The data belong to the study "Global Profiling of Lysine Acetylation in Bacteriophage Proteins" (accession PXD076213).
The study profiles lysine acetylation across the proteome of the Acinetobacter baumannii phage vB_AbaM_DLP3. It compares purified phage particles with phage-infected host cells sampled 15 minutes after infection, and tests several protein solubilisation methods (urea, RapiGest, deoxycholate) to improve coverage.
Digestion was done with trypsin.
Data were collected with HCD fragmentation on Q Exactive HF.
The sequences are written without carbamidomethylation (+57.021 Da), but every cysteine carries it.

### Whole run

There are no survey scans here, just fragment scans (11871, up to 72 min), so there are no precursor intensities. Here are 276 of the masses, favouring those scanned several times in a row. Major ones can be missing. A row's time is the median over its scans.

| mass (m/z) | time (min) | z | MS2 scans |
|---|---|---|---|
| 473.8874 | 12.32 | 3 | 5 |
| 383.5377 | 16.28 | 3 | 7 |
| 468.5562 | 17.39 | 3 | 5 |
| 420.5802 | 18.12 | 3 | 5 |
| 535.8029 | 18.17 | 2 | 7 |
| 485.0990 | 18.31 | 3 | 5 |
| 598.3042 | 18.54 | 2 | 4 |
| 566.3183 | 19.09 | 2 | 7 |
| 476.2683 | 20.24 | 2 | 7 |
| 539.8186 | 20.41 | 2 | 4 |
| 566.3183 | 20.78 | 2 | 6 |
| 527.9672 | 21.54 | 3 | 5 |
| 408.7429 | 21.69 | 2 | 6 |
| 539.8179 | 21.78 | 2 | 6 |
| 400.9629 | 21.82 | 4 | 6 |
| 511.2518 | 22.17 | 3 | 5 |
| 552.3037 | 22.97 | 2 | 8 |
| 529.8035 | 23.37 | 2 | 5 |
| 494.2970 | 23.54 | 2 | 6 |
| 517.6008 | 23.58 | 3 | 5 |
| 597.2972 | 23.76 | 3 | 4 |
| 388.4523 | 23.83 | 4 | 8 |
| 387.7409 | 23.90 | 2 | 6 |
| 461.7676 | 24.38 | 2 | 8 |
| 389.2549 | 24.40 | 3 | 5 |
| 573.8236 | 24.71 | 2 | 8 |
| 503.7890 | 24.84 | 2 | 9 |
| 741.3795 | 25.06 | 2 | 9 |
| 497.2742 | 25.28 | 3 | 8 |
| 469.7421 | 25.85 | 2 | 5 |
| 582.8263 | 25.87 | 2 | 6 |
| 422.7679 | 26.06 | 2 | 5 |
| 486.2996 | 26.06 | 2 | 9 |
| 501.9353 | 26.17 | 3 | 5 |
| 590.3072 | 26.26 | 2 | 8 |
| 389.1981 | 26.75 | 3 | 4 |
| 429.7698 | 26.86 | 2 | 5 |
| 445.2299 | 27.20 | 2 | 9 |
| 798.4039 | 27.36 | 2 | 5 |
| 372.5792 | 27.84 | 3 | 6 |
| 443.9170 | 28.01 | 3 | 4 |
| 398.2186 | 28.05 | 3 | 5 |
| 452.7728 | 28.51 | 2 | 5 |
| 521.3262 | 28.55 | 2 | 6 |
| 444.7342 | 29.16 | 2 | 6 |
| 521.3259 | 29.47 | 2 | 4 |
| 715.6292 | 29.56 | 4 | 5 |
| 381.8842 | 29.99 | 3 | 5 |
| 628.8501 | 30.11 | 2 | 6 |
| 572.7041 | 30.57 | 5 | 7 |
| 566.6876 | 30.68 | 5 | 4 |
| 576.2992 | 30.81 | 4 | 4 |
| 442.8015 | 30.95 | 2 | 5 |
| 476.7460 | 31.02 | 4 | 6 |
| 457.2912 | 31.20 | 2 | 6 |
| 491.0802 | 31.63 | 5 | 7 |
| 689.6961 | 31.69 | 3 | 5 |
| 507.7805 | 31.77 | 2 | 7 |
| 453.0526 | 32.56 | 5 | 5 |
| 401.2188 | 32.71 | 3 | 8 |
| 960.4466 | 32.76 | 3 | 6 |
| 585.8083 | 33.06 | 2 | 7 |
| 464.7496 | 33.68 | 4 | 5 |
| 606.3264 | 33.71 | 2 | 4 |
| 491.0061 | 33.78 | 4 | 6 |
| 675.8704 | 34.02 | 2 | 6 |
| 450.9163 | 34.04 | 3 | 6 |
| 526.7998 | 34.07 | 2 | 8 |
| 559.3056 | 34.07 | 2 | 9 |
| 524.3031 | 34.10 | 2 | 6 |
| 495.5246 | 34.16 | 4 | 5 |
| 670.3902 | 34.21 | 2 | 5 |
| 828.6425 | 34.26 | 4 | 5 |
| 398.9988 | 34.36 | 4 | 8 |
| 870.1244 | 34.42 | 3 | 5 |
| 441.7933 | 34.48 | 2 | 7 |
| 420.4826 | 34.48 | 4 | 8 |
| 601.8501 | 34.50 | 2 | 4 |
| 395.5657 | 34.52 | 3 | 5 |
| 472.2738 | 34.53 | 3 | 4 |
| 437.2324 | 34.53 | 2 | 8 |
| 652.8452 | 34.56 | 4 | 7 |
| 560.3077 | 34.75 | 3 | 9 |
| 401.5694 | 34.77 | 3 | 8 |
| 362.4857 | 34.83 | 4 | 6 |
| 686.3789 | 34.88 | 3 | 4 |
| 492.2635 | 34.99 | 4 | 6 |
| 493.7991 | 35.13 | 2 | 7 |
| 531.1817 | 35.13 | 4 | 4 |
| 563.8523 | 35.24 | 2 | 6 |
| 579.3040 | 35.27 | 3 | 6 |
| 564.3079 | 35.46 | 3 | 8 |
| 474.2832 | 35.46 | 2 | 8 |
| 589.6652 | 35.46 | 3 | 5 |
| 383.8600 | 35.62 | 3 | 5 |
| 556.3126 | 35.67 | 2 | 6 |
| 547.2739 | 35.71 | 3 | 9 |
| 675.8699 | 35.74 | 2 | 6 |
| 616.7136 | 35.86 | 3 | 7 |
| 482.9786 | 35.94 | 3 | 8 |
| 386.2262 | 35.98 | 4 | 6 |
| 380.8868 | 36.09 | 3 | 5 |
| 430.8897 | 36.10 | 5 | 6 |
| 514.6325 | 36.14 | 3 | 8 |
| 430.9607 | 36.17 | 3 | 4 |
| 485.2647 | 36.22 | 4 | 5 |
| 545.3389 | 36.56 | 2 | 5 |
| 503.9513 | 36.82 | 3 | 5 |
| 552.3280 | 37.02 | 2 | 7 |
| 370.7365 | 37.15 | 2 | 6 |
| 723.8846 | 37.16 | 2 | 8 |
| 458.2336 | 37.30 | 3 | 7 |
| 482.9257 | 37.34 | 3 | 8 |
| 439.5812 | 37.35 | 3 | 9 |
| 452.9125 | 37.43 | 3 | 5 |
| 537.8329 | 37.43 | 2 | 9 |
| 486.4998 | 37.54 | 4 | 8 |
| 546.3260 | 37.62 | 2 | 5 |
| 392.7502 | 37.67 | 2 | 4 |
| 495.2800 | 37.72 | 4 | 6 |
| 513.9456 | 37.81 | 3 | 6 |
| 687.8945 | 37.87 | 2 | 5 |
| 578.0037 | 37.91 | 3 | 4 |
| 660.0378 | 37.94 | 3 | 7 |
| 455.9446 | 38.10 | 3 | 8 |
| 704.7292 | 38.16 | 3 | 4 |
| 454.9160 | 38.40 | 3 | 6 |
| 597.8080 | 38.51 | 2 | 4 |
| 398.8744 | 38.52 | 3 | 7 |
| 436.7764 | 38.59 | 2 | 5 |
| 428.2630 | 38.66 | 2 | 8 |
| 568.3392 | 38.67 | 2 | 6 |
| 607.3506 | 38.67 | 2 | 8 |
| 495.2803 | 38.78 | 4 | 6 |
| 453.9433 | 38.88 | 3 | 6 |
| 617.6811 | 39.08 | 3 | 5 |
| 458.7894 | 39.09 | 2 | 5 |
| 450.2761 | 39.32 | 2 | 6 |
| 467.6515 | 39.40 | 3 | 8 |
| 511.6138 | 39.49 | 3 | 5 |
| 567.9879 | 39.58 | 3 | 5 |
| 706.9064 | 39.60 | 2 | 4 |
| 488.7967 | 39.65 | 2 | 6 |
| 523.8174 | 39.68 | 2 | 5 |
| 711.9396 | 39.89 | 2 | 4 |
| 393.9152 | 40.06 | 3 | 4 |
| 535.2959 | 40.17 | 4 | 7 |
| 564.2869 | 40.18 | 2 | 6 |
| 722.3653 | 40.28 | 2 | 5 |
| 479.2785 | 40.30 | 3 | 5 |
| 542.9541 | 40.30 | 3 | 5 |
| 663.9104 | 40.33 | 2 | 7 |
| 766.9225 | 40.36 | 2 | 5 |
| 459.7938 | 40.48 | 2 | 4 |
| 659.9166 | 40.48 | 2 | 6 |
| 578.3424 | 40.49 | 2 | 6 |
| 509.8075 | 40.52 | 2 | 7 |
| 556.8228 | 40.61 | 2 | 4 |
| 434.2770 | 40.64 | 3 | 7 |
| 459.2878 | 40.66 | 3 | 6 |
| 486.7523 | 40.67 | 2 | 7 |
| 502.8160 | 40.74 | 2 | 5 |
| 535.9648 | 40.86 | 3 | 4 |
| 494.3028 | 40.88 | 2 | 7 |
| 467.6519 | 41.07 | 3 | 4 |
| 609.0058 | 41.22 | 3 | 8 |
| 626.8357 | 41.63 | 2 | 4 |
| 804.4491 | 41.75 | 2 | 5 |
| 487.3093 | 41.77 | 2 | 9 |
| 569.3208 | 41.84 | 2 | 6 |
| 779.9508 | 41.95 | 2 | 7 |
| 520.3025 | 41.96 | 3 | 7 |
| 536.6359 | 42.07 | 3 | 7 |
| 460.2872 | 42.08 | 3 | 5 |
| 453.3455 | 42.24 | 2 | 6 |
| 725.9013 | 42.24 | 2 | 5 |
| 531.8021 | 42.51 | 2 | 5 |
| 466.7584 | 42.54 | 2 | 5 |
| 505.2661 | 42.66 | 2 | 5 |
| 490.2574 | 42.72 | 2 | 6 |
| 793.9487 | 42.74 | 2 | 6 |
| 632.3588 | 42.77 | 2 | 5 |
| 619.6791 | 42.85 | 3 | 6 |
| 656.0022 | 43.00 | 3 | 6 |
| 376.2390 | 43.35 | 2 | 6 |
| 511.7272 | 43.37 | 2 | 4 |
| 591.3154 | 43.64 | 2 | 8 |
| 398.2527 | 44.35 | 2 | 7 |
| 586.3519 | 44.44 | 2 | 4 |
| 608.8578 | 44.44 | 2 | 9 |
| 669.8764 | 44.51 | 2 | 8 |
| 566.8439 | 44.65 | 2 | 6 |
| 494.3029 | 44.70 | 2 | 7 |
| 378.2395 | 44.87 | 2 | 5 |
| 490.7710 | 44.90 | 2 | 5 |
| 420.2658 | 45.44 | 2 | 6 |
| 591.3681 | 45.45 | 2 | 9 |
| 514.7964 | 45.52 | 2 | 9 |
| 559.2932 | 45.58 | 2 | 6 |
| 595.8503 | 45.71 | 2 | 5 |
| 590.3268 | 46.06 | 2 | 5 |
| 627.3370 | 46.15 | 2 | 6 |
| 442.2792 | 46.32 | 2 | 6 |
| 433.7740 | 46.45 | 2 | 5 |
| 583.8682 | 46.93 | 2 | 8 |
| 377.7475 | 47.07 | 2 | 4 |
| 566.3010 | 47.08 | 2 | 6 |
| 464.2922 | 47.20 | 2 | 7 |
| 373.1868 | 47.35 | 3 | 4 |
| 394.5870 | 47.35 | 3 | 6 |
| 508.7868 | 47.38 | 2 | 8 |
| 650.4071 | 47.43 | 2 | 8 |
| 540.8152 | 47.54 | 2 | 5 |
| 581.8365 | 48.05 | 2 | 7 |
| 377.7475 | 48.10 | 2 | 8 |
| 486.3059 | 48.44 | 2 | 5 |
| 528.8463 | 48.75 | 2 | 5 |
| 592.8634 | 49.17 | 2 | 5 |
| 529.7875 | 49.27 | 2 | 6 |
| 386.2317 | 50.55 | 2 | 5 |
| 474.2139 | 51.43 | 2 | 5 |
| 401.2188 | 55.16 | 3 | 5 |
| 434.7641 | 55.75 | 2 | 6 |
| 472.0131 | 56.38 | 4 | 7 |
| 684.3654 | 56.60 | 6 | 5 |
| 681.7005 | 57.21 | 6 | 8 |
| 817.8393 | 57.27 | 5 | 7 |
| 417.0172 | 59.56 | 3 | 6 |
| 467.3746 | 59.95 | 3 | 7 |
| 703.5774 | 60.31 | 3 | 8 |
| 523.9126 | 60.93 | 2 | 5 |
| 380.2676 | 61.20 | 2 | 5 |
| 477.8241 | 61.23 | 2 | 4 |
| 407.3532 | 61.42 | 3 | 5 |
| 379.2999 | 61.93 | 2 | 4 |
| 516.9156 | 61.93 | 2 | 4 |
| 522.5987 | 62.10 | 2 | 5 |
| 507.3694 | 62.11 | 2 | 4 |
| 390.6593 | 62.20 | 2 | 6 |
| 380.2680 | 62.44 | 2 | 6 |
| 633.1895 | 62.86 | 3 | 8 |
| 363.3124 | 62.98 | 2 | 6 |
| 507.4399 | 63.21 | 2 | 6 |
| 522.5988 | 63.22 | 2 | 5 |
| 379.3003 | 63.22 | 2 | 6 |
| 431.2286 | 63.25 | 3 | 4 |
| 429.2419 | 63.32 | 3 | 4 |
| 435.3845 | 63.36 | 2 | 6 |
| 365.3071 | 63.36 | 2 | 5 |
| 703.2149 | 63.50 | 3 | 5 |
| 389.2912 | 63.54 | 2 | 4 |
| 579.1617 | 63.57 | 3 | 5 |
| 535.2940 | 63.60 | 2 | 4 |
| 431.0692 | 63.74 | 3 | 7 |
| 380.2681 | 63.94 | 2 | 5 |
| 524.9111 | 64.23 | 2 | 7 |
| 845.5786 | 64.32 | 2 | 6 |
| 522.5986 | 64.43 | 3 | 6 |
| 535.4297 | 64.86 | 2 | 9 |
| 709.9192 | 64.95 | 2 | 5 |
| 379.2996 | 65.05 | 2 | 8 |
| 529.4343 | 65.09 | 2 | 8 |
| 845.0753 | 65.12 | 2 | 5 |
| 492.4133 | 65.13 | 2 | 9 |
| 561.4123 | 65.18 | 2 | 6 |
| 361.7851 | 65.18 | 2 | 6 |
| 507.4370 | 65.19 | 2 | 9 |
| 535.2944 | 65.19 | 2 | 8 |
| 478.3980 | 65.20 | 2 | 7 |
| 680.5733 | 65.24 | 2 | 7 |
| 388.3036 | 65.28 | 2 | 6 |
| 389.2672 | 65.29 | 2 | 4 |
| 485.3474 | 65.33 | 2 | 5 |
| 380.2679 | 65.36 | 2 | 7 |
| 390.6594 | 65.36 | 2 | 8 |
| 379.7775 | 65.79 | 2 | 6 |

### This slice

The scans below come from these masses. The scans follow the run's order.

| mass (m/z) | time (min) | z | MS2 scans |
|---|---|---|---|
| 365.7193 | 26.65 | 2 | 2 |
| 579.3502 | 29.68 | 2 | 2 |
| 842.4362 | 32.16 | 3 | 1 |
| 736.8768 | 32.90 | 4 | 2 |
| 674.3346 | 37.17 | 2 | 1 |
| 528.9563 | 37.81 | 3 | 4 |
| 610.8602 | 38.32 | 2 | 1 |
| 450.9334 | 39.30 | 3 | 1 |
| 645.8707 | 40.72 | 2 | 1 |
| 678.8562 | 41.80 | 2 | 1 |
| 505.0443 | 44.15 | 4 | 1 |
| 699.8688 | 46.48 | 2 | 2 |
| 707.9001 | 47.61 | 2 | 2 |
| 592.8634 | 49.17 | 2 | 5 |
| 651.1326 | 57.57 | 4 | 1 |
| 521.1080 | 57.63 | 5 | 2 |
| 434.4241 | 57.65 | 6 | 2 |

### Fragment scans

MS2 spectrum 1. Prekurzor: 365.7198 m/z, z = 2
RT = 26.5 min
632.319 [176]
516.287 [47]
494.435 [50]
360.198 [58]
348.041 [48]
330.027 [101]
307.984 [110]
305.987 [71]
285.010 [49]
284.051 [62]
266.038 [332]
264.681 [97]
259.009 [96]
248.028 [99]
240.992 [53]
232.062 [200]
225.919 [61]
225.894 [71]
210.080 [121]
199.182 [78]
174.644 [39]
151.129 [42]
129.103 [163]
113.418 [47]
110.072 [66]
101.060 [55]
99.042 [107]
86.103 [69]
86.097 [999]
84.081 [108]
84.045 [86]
Leading candidate: KKGGNAR
Chance of being right: 35%
Also possible: none found
Peaks accounted for:
84.08  imm(K-NH3)
360.20  y3+

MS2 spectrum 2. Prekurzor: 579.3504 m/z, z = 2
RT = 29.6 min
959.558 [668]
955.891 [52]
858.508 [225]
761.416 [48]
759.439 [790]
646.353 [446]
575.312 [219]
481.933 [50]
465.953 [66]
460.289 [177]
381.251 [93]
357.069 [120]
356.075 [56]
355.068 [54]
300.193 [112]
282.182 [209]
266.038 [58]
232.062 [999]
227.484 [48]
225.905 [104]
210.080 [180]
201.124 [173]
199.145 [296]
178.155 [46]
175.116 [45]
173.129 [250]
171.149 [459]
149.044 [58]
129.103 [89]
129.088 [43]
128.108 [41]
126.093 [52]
Leading candidate: VVTVLADTAIR
Chance of being right: 99%
Also possible: none found
Peaks accounted for:
171.15  a2+
173.13  int(VT-CO)
199.15  b2+
201.12  int(VT)
282.18  b3-H2O+
300.19  b3+
381.25  b4-H2O+
460.29  y4+
575.31  y5+
646.35  y6+
759.44  y7+
858.51  y8+
959.56  y9+

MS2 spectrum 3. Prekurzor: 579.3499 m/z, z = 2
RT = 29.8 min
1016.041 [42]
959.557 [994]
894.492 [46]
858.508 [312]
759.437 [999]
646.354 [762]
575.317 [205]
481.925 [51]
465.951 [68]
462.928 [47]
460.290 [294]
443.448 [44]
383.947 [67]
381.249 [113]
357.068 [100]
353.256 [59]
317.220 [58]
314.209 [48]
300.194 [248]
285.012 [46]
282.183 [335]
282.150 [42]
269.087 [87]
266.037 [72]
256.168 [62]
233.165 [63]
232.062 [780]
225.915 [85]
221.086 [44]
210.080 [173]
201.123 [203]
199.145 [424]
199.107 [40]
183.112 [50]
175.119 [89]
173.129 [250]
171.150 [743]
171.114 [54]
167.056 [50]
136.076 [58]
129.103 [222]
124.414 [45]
Same precursor as scan 2 and at about the same time. Shared peaks include scan 2's b2+, b3+, y4+, y5+, y6+, y7+, y8+ and y9+.
Leading candidate: VVTVLADTAIR
Chance of being right: 99%
Also possible: none found
Peaks accounted for:
171.15  a2+
173.13  int(VT-CO)
175.12  y1+
183.11  int(VT-H2O)
199.15  b2+
201.12  int(VT)
282.18  b3-H2O+
300.19  b3+
314.21  int(TVL)
381.25  b4-H2O+
460.29  y4+
575.32  y5+
646.35  y6+
759.44  y7+
858.51  y8+
959.56  y9+

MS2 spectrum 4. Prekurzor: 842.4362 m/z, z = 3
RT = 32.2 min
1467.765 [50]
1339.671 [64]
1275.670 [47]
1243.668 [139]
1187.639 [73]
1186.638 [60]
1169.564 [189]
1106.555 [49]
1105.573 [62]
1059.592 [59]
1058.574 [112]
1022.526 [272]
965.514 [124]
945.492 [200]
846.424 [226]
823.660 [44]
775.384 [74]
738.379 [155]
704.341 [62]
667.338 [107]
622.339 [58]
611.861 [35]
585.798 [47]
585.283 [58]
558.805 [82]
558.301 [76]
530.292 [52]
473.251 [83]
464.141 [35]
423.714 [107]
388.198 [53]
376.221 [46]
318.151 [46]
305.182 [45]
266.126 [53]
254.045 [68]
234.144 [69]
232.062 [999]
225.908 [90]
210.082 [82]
Leading candidate: GAHPVNQAAVLGAGIM[Oxidation]GGGIAYQAASK
Chance of being right: 99%
Also possible: none found
Peaks accounted for:
234.14  y2+
266.13  b3+
305.18  y3+
318.15  int(GIM[Oxidation])
376.22  y4+
388.20  b8++
423.71  b9++
473.25  b10++
558.30  b12++
558.81  b12++ 13C
585.28  y12++
622.34  b14++
667.34  y6+
704.34  b7+
738.38  y7+
775.38  b8+
846.42  b9+
945.49  b10+
965.51  y10+
1022.53  y11+
1058.57  b11+
1169.56  y12+
1186.64  b13+
1187.64  b13+ 13C
1243.67  b14+
1275.67  y14-CH4SO+
1339.67  y14+

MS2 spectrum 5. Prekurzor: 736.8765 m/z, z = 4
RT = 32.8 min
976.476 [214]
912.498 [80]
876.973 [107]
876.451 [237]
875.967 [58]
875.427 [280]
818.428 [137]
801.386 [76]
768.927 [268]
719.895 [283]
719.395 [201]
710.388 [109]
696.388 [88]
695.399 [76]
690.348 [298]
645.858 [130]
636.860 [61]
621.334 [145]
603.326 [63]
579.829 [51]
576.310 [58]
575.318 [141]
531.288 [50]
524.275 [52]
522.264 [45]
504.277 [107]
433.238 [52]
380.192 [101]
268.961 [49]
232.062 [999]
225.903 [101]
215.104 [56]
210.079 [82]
Leading candidate: ELHAAVKPTETLFVVDAM[Oxidation]TGQDAANTAK
Chance of being right: 90%
Also possible: none found
Peaks accounted for:
215.10  int(VD)
380.19  b3+
433.24  y4+
504.28  y5+
522.26  b5+
575.32  y6+
603.33  b6-H2O+
621.33  b6+
636.86  b12-H2O++
645.86  b12++
690.35  y7+
710.39  b13-H2O++
719.40  b13++
719.90  b13++ 13C
768.93  b14++
801.39  y8-NH3+
875.43  y9+
875.97  b16++
976.48  y10+

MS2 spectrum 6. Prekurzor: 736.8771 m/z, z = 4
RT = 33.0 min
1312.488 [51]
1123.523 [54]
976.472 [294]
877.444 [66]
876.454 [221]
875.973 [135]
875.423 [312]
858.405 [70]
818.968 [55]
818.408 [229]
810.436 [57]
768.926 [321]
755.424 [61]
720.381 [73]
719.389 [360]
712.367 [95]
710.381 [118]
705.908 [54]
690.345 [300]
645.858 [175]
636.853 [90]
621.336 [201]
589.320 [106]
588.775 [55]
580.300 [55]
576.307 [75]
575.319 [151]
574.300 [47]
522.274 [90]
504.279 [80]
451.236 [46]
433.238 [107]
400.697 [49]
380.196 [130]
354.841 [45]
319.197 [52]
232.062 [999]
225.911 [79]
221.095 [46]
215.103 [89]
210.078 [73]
The same precursor as scan 5 and at about the same time. Recurring here: that scan's b14++, b16++, y4+, y5+, y6+, y7+, y9+ and y10+.
Leading candidate: ELHAAVKPTETLFVVDAM[Oxidation]TGQDAANTAK
Chance of being right: 99%
Also possible: none found
Peaks accounted for:
215.10  int(VD)
319.20  y3+
380.20  b3+
400.70  y8-H2O++
433.24  y4+
451.24  b4+
504.28  y5+
522.27  b5+
575.32  y6+
580.30  b11-H2O++
588.78  y12-H2O++
589.32  b11++
621.34  b6+
636.85  b12-H2O++
645.86  b12++
690.35  y7+
710.38  b13-H2O++
719.39  b13++
768.93  b14++
818.41  y8+
858.41  y9-NH3+
875.42  y9+
875.97  b16++
976.47  y10+
1123.52  y11+

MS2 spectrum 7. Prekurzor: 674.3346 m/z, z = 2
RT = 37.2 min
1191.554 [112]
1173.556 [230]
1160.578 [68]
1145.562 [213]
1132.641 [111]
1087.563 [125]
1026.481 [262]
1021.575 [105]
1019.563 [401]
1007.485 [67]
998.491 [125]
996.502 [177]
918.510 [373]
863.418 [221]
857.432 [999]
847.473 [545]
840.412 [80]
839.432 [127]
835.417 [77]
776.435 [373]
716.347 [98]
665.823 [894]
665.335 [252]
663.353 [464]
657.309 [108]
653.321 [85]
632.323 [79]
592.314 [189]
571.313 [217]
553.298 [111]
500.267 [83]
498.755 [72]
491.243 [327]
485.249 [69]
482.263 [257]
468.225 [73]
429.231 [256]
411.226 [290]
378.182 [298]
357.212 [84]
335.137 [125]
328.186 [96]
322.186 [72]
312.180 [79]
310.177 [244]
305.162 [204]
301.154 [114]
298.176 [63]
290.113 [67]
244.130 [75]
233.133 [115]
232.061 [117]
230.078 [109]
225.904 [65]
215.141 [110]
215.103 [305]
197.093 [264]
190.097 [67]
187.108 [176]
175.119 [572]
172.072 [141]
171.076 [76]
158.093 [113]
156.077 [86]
Leading candidate: NGYRPQFYFR
Chance of being right: 99%
Also possible: none found
Peaks accounted for:
158.09  y1-NH3+
172.07  b2+
175.12  y1+
305.16  y2-NH3+
322.19  y2+
335.14  b3+
468.23  y3-NH3+
485.25  y3+
491.24  b4+
498.76  y7-NH3++
632.32  y4+
665.34  prec-H2O++
665.82  prec-NH3++
716.35  b6+
835.42  a7+
840.41  y6-NH3+
857.43  y6+
863.42  b7+
996.50  y7-NH3+
998.49  a8+
1026.48  b8+
1145.56  a9+
1173.56  b9+

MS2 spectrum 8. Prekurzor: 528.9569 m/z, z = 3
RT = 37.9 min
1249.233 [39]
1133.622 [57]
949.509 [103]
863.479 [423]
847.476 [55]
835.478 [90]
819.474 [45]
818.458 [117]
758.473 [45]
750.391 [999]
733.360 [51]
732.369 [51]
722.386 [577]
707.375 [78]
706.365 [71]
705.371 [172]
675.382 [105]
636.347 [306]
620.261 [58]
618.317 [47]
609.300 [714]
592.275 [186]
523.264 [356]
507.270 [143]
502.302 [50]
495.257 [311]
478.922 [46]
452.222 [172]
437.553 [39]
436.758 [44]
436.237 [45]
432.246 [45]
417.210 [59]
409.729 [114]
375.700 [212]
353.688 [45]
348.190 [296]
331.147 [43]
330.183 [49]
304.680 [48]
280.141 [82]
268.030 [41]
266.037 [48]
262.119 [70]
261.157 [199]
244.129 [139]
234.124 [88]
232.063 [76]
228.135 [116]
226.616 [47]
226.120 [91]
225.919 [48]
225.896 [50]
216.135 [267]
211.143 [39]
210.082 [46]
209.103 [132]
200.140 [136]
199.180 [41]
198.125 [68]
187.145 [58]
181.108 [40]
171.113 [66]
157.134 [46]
Leading candidate: unidentified

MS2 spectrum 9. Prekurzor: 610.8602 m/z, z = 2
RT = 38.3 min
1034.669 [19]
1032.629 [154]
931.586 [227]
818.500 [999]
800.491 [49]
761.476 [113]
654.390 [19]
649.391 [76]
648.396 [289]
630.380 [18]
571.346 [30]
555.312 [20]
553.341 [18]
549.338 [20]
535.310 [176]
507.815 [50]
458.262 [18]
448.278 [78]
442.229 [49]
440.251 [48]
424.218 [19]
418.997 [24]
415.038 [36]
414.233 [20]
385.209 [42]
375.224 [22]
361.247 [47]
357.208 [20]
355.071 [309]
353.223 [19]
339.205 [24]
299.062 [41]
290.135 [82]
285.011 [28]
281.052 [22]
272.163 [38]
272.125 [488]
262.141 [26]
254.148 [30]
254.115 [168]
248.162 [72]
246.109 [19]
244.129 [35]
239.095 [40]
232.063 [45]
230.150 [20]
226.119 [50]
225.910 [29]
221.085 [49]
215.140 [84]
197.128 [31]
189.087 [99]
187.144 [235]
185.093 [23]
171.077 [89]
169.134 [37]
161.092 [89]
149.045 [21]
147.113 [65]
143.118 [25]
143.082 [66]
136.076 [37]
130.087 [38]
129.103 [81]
Leading candidate: STTIGIISSLTK
Chance of being right: 99%
Also possible: none found
Peaks accounted for:
129.10  y1-H2O+
130.09  y1-NH3+
147.11  y1+
161.09  a2+
171.08  b2-H2O+
187.14  int(TI-CO)
189.09  b2+
197.13  int(TI-H2O)
215.14  int(TI)
230.15  y2-H2O+
248.16  y2+
262.14  a3+
272.13  b3-H2O+
272.16  int(TIG)
290.14  b3+
361.25  y3+
385.21  b4-H2O+
442.23  b5-H2O+
448.28  y4+
507.82  y10-H2O++
535.31  y5+
555.31  b6-H2O+
630.38  y6-H2O+
648.40  y6+
761.48  y7+
800.49  y8-H2O+
818.50  y8+
931.59  y9+
1032.63  y10+

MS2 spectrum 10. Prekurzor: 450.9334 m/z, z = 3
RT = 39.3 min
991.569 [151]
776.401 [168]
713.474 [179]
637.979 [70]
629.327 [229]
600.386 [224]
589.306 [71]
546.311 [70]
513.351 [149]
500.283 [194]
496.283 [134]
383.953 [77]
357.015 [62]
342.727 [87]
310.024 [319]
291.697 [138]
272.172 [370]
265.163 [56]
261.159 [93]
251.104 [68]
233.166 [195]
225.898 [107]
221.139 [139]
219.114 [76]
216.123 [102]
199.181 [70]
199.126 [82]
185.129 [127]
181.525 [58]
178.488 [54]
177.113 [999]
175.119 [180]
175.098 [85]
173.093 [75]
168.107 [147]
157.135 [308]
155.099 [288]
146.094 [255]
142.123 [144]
Leading candidate: LFVDYLSPLKR
Chance of being right: 90%
Also possible: none found
Peaks accounted for:
175.12  y1+
233.17  a2+
261.16  b2+
496.28  y8++
513.35  y4+
600.39  y5+
713.47  y6+
991.57  y8+

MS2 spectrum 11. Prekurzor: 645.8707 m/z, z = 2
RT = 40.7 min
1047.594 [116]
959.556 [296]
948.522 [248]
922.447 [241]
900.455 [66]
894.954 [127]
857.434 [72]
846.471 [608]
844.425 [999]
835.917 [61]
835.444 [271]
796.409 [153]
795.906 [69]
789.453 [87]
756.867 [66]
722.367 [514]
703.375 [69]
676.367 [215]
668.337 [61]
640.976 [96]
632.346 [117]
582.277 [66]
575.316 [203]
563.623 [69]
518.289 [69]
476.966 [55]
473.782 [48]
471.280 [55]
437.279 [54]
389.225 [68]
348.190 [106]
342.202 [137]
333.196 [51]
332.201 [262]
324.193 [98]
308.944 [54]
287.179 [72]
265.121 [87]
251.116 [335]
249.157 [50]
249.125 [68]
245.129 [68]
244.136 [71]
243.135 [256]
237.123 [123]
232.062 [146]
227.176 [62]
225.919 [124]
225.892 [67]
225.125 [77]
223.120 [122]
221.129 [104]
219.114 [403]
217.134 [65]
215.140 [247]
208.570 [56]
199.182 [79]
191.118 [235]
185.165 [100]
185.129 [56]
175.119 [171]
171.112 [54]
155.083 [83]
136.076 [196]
Leading candidate: EIVLLSQFANR at M+1
Chance of being right: 99%
Also possible: none found
Peaks accounted for:
175.12  y1+
215.14  a2+
225.13  b2-H2O+
243.14  b2+
324.19  b3-H2O+
342.20  b3+
437.28  b4-H2O+
722.37  y6+
835.44  y7+
948.52  y8+
1047.59  y9+

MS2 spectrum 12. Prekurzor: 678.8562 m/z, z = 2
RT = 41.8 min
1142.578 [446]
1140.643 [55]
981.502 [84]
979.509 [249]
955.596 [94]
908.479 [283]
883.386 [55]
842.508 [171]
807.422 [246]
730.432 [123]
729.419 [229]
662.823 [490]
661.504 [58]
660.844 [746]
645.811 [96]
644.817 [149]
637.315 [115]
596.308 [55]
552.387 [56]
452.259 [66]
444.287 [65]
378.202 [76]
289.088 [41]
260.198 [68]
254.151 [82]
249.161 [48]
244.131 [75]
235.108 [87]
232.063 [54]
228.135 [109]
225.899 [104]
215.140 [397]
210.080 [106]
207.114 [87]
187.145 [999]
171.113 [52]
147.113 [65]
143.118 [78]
Leading candidate: TLYATGLFDDIK
Chance of being right: 99%
Also possible: none found
Peaks accounted for:
143.12  int(GL-CO)
147.11  y1+
171.11  int(GL)
187.15  a2+
207.11  int(YA-CO)
215.14  b2+
235.11  int(YA)
260.20  y2+
378.20  b3+
637.32  y5+
807.42  y7+
908.48  y8+
979.51  y9+
1142.58  y10+

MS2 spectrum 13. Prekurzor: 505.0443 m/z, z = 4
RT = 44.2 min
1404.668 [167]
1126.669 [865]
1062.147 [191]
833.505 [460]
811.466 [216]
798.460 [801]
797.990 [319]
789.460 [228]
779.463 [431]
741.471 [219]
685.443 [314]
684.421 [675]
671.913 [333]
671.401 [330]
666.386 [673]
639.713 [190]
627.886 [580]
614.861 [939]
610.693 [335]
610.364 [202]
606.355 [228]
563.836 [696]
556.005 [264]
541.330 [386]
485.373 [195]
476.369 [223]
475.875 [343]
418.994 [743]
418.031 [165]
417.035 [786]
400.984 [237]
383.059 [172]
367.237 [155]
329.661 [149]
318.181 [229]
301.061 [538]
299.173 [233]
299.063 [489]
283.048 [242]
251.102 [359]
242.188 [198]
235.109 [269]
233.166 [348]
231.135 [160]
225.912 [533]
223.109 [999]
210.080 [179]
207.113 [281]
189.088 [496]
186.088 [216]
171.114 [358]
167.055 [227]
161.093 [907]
Leading candidate: TSYANLLKPLHLGFTTIK
Chance of being right: 90%
Also possible: none found
Peaks accounted for:
161.09  a2+
189.09  b2+
242.19  y2-H2O+
299.17  int(ANL)
318.18  int(LGF)
556.01  y15+++
563.84  y10++
610.36  y16+++
610.69  y16+++ 13C
627.89  y11++
666.39  y6+
684.42  y12++
779.46  y7+
789.46  y14-NH3++
797.99  y14++
833.51  y15++
1126.67  y10+

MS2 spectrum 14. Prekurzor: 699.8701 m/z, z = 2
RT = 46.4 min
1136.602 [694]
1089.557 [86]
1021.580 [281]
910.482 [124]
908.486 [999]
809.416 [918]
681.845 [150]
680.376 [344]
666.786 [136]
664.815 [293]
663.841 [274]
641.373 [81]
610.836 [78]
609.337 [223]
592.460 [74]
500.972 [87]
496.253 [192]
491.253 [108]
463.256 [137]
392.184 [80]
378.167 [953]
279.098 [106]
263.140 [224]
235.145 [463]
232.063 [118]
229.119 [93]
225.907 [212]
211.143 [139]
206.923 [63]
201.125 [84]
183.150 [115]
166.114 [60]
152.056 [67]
Leading candidate: VYDIVEAITGYR
Chance of being right: 99%
Also possible: none found
Peaks accounted for:
201.13  int(DI-CO)
229.12  int(DI)
235.15  a2+
263.14  b2+
279.10  int(YD)
378.17  b3+
392.18  int(YDI)
463.26  a4+
491.25  b4+
496.25  y4+
609.34  y5+
680.38  y6+
809.42  y7+
908.49  y8+
1021.58  y9+
1136.60  y10+

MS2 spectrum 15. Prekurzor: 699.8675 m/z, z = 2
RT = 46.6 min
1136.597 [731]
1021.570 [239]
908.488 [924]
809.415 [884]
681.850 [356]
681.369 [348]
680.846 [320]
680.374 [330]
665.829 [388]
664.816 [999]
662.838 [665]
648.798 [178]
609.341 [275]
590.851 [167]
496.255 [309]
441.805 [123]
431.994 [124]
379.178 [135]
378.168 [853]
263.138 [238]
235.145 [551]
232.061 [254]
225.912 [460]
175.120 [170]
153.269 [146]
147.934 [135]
The same precursor as scan 14 and at about the same time. The peaks in common include that scan's b3+, y4+, y5+, y6+, y7+, y8+, y9+ and y10+.
Leading candidate: VYDIVEAITGYR
Chance of being right: 99%
Also possible: none found
Peaks accounted for:
175.12  y1+
235.15  a2+
263.14  b2+
378.17  b3+
496.26  y4+
609.34  y5+
680.37  y6+
809.42  y7+
908.49  y8+
1021.57  y9+
1136.60  y10+

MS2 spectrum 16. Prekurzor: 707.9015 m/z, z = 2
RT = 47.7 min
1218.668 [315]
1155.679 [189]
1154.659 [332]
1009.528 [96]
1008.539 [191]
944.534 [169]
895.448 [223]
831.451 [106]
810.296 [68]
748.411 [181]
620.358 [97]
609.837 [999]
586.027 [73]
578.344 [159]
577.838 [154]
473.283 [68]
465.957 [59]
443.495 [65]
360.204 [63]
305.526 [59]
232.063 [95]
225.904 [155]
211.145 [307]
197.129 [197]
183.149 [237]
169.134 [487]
Leading candidate: PVPLLM[Oxidation]QFLANR
Chance of being right: 99%
Also possible: none found
Peaks accounted for:
169.13  a2+
183.15  int(PL-CO)
197.13  b2+
211.15  int(PL)
360.20  y3+
473.28  y4+
577.84  y10-CH4SO++
578.34  y10-CH4SO++ 13C
609.84  y10++
620.36  y5+
748.41  y6+
831.45  y7-CH4SO+
895.45  y7+
944.53  y8-CH4SO+
1008.54  y8+
1218.67  y10+

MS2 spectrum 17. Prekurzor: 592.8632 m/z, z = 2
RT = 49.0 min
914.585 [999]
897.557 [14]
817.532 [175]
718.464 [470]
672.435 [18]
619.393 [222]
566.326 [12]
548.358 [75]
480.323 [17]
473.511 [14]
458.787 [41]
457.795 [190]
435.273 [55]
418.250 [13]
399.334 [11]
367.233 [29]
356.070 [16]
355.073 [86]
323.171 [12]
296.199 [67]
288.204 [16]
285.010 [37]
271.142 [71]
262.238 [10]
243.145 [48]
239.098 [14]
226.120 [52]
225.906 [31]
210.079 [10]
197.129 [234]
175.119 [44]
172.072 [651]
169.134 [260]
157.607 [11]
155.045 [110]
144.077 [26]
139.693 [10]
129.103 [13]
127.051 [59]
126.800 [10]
Leading candidate: GNVPVVALFLR
Chance of being right: 99%
Also possible: none found
Peaks accounted for:
144.08  a2+
155.05  b2-NH3+
169.13  int(VP-CO)
172.07  b2+
175.12  y1+
197.13  int(VP)
243.15  a3+
271.14  b3+
288.20  y2+
296.20  int(VPV)
367.23  int(PVVA)
418.25  y3-NH3+
435.27  y3+
457.80  y8++
480.32  int(PVVAL)
548.36  y4+
566.33  b6+
619.39  y5+
718.46  y6+
817.53  y7+
897.56  y8-NH3+
914.59  y8+

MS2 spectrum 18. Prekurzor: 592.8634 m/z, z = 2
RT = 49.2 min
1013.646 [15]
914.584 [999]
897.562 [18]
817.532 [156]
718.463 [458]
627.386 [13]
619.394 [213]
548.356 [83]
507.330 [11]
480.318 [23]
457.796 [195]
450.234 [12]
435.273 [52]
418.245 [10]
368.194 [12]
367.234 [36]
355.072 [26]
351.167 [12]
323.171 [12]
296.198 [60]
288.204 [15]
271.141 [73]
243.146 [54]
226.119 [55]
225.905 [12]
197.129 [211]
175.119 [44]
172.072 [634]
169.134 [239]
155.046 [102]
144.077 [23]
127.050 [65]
Same precursor as scan 17 and at about the same time. The peaks in common include that scan's y2+, y3+, y4+, y5+, y6+, y7+, y8+ and y8++.
Leading candidate: GNVPVVALFLR
Chance of being right: 99%
Also possible: none found
Peaks accounted for:
144.08  a2+
155.05  b2-NH3+
169.13  int(VP-CO)
172.07  b2+
175.12  y1+
197.13  int(VP)
243.15  a3+
271.14  b3+
288.20  y2+
296.20  int(VPV)
351.17  b4-NH3+
367.23  int(PVVA)
368.19  b4+
418.25  y3-NH3+
435.27  y3+
450.23  b5-NH3+
457.80  y8++
480.32  int(PVVAL)
507.33  y9++
548.36  y4+
619.39  y5+
627.39  int(PVVALF)
718.46  y6+
817.53  y7+
897.56  y8-NH3+
914.58  y8+
1013.65  y9+

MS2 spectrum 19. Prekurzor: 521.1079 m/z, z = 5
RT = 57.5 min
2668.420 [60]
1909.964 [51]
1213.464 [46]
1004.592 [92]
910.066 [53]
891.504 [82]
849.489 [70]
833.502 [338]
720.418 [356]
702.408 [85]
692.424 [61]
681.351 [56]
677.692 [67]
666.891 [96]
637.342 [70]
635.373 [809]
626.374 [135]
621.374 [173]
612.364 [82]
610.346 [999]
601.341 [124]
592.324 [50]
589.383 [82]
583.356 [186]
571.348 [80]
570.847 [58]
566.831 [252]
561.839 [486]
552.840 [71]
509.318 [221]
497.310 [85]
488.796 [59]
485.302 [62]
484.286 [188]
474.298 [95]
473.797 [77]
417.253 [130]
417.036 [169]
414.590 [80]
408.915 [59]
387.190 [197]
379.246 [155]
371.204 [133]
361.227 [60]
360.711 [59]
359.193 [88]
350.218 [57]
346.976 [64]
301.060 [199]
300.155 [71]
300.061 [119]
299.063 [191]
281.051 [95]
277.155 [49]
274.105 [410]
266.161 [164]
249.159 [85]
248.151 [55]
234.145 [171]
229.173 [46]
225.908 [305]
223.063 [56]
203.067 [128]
Leading candidate: HKIPIKYLEFISDAIIHVLHSK
Chance of being right: 99%
Also possible: none found
Peaks accounted for:
203.07  int(SD)
234.15  y2+
248.15  b2-H2O+
249.16  int(YL-CO)
266.16  b2+
274.11  int(SDA)
277.16  int(YL)
300.16  int(DAI)
350.22  int(IHV)
360.71  y6++
371.20  y3+
379.25  b3+
387.19  int(ISDA)
417.25  y7++
473.80  y8++
484.29  y4+
488.80  b8-NH3++
497.31  b8++
509.32  y9++
552.84  b9-H2O++
561.84  b9++
566.83  y10++
583.36  y5+
589.38  b5+
601.34  y11-H2O++
610.35  y11++
626.37  b10-H2O++
635.37  b10++
666.89  y12++
702.41  y6-H2O+
720.42  y6+
833.50  y7+

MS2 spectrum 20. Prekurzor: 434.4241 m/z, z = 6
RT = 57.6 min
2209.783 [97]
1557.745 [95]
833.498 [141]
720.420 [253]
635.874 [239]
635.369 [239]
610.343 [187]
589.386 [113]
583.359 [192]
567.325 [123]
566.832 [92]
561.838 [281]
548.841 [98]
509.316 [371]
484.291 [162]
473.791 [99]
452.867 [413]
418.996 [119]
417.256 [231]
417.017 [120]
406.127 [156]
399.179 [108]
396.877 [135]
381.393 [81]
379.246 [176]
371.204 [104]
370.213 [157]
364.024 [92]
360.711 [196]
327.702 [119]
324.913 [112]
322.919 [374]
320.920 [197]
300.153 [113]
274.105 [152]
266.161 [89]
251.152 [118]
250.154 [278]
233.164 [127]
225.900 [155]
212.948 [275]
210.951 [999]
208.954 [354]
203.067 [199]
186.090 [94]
The same neutral mass as scan 19, in a different charge state and at about the same time. Shared peaks include that scan's y6+, y6++, y7+, y7++, y8++, y9++, y10++ and y11++.
Leading candidate: HKIPIKYLEFISDAIIHVLHSK
Chance of being right: 99%
Also possible: none found
Peaks accounted for:
266.16  b2+
274.11  int(SDA)
360.71  y6++
371.20  y3+
379.25  b3+
417.26  y7++
473.79  y8++
484.29  y4+
509.32  y9++
561.84  b9++
566.83  y10++
583.36  y5+
589.39  b5+
610.34  y11++
635.37  b10++
635.87  b10++ 13C
720.42  y6+
833.50  y7+

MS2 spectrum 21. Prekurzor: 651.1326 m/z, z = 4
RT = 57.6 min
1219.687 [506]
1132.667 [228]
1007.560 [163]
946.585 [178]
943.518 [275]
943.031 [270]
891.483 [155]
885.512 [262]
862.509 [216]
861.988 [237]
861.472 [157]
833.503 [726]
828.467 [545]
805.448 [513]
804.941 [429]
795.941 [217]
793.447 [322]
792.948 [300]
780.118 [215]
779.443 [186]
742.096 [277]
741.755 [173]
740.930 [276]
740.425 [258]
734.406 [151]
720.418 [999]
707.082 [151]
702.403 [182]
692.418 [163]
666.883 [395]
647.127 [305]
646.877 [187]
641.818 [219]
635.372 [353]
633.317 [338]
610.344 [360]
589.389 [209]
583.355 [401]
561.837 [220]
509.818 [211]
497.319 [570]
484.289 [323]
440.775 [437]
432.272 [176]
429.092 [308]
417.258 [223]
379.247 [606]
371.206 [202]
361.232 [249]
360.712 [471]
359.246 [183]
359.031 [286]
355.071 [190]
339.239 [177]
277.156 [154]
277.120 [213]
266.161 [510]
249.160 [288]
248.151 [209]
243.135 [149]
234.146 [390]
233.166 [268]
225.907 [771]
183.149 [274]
The same neutral mass as scan 20, in a different charge state and at about the same time. The peaks in common include scan 20's y3+, y4+, y5+, y6+, y6++, y7+, y7++ and y11++.
Leading candidate: HKIPIKYLEFISDAIIHVLHSK
Chance of being right: 99%
Also possible: none found
Peaks accounted for:
234.15  y2+
243.14  int(LE)
248.15  b2-H2O+
249.16  int(YL-CO)
266.16  b2+
277.12  int(EF)
277.16  int(YL)
339.24  int(KIP)
359.25  b6++
360.71  y6++
361.23  b3-H2O+
371.21  y3+
379.25  b3+
417.26  y7++
440.78  b7++
484.29  y4+
497.32  b8++
561.84  b9++
583.36  y5+
589.39  b5+
610.34  y11++
635.37  b10++
646.88  prec-NH3++++
647.13  prec-NH3++++ 13C
666.88  y12++
702.40  y6-H2O+
720.42  y6+
740.43  y13++
740.93  y13++ 13C
741.76  y19+++
742.10  y19+++ 13C
779.44  y20+++
792.95  b13++
793.45  b13++ 13C
795.94  y14-H2O++
804.94  y14++
805.45  y14++ 13C
828.47  b14++
833.50  y7+
861.47  y15++
943.03  y16++
946.59  y8+
1132.67  y10+
1219.69  y11+

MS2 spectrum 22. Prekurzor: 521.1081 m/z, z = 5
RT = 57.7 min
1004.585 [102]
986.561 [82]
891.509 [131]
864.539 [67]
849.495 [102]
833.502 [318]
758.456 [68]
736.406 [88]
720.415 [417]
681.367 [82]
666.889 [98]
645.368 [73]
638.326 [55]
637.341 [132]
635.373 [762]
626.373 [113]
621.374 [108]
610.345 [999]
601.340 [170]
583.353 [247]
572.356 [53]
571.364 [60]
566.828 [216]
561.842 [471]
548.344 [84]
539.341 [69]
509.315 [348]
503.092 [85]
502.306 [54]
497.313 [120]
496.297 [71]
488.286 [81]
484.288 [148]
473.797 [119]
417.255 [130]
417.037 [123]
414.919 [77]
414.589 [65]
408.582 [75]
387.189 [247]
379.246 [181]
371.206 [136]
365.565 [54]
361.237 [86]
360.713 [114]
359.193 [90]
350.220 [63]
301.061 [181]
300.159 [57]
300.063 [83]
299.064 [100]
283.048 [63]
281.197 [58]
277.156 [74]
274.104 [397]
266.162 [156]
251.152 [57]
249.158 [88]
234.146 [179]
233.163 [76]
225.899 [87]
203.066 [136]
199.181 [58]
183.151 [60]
The same precursor as scan 19 and at about the same time. Recurring here: scan 19's y6++, y7+, y7++, y8++, y9++, y10++, y11++ and y12++.
Leading candidate: HKIPIKYLEFISDAIIHVLHSK
Chance of being right: 99%
Also possible: none found
Peaks accounted for:
203.07  int(SD)
234.15  y2+
249.16  int(YL-CO)
251.15  int(IH)
266.16  b2+
274.10  int(SDA)
277.16  int(YL)
300.16  int(DAI)
350.22  int(IHV)
360.71  y6++
361.24  b3-H2O+
371.21  y3+
379.25  b3+
387.19  int(ISDA)
417.26  y7++
473.80  y8++
484.29  y4+
497.31  b8++
502.31  int(PIKY)
509.32  y9++
561.84  b9++
566.83  y10++
572.36  b5-NH3+
583.35  y5+
601.34  y11-H2O++
610.35  y11++
626.37  b10-H2O++
635.37  b10++
666.89  y12++
720.42  y6+
833.50  y7+

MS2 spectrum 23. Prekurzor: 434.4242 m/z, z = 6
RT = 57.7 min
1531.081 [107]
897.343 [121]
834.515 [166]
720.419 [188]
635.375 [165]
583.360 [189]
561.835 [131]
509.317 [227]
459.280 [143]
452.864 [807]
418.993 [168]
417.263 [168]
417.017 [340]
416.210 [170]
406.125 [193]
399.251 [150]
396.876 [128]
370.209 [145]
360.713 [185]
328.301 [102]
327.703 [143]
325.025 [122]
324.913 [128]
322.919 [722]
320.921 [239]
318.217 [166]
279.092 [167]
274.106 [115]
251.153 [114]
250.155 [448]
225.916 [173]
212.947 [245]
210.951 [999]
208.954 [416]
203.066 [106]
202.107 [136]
Same neutral mass as scan 21, at another charge and at about the same time. The peaks in common include that scan's b9++, b10++, y5+, y6+ and y6++.
Leading candidate: HKIPIKYLEFISDAIIHVLHSK
Chance of being right: 60%
Also possible: none found
Peaks accounted for:
360.71  y6++
509.32  y9++
561.84  b9++
583.36  y5+
635.38  b10++
720.42  y6+

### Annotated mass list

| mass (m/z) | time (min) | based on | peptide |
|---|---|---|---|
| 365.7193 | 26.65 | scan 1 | KKGGNAR (only a guess) |
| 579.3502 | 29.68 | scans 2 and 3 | VVTVLADTAIR |
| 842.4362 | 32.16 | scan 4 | GAHPVNQAAVLGAGIM[Oxidation]GGGIAYQAASK |
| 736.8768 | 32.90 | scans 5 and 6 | ELHAAVKPTETLFVVDAM[Oxidation]TGQDAANTAK |
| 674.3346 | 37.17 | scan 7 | NGYRPQFYFR |
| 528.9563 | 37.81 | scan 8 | no label |
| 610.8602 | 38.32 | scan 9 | STTIGIISSLTK |
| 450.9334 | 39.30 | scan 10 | LFVDYLSPLKR |
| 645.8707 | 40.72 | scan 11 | EIVLLSQFANR at M+1 |
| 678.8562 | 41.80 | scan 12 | TLYATGLFDDIK |
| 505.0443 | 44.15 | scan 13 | TSYANLLKPLHLGFTTIK |
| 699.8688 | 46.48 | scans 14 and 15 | VYDIVEAITGYR |
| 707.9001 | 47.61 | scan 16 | PVPLLM[Oxidation]QFLANR |
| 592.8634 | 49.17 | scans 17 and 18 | GNVPVVALFLR |
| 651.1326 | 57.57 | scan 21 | HKIPIKYLEFISDAIIHVLHSK |
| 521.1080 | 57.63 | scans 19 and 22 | HKIPIKYLEFISDAIIHVLHSK |
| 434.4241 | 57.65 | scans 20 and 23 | HKIPIKYLEFISDAIIHVLHSK |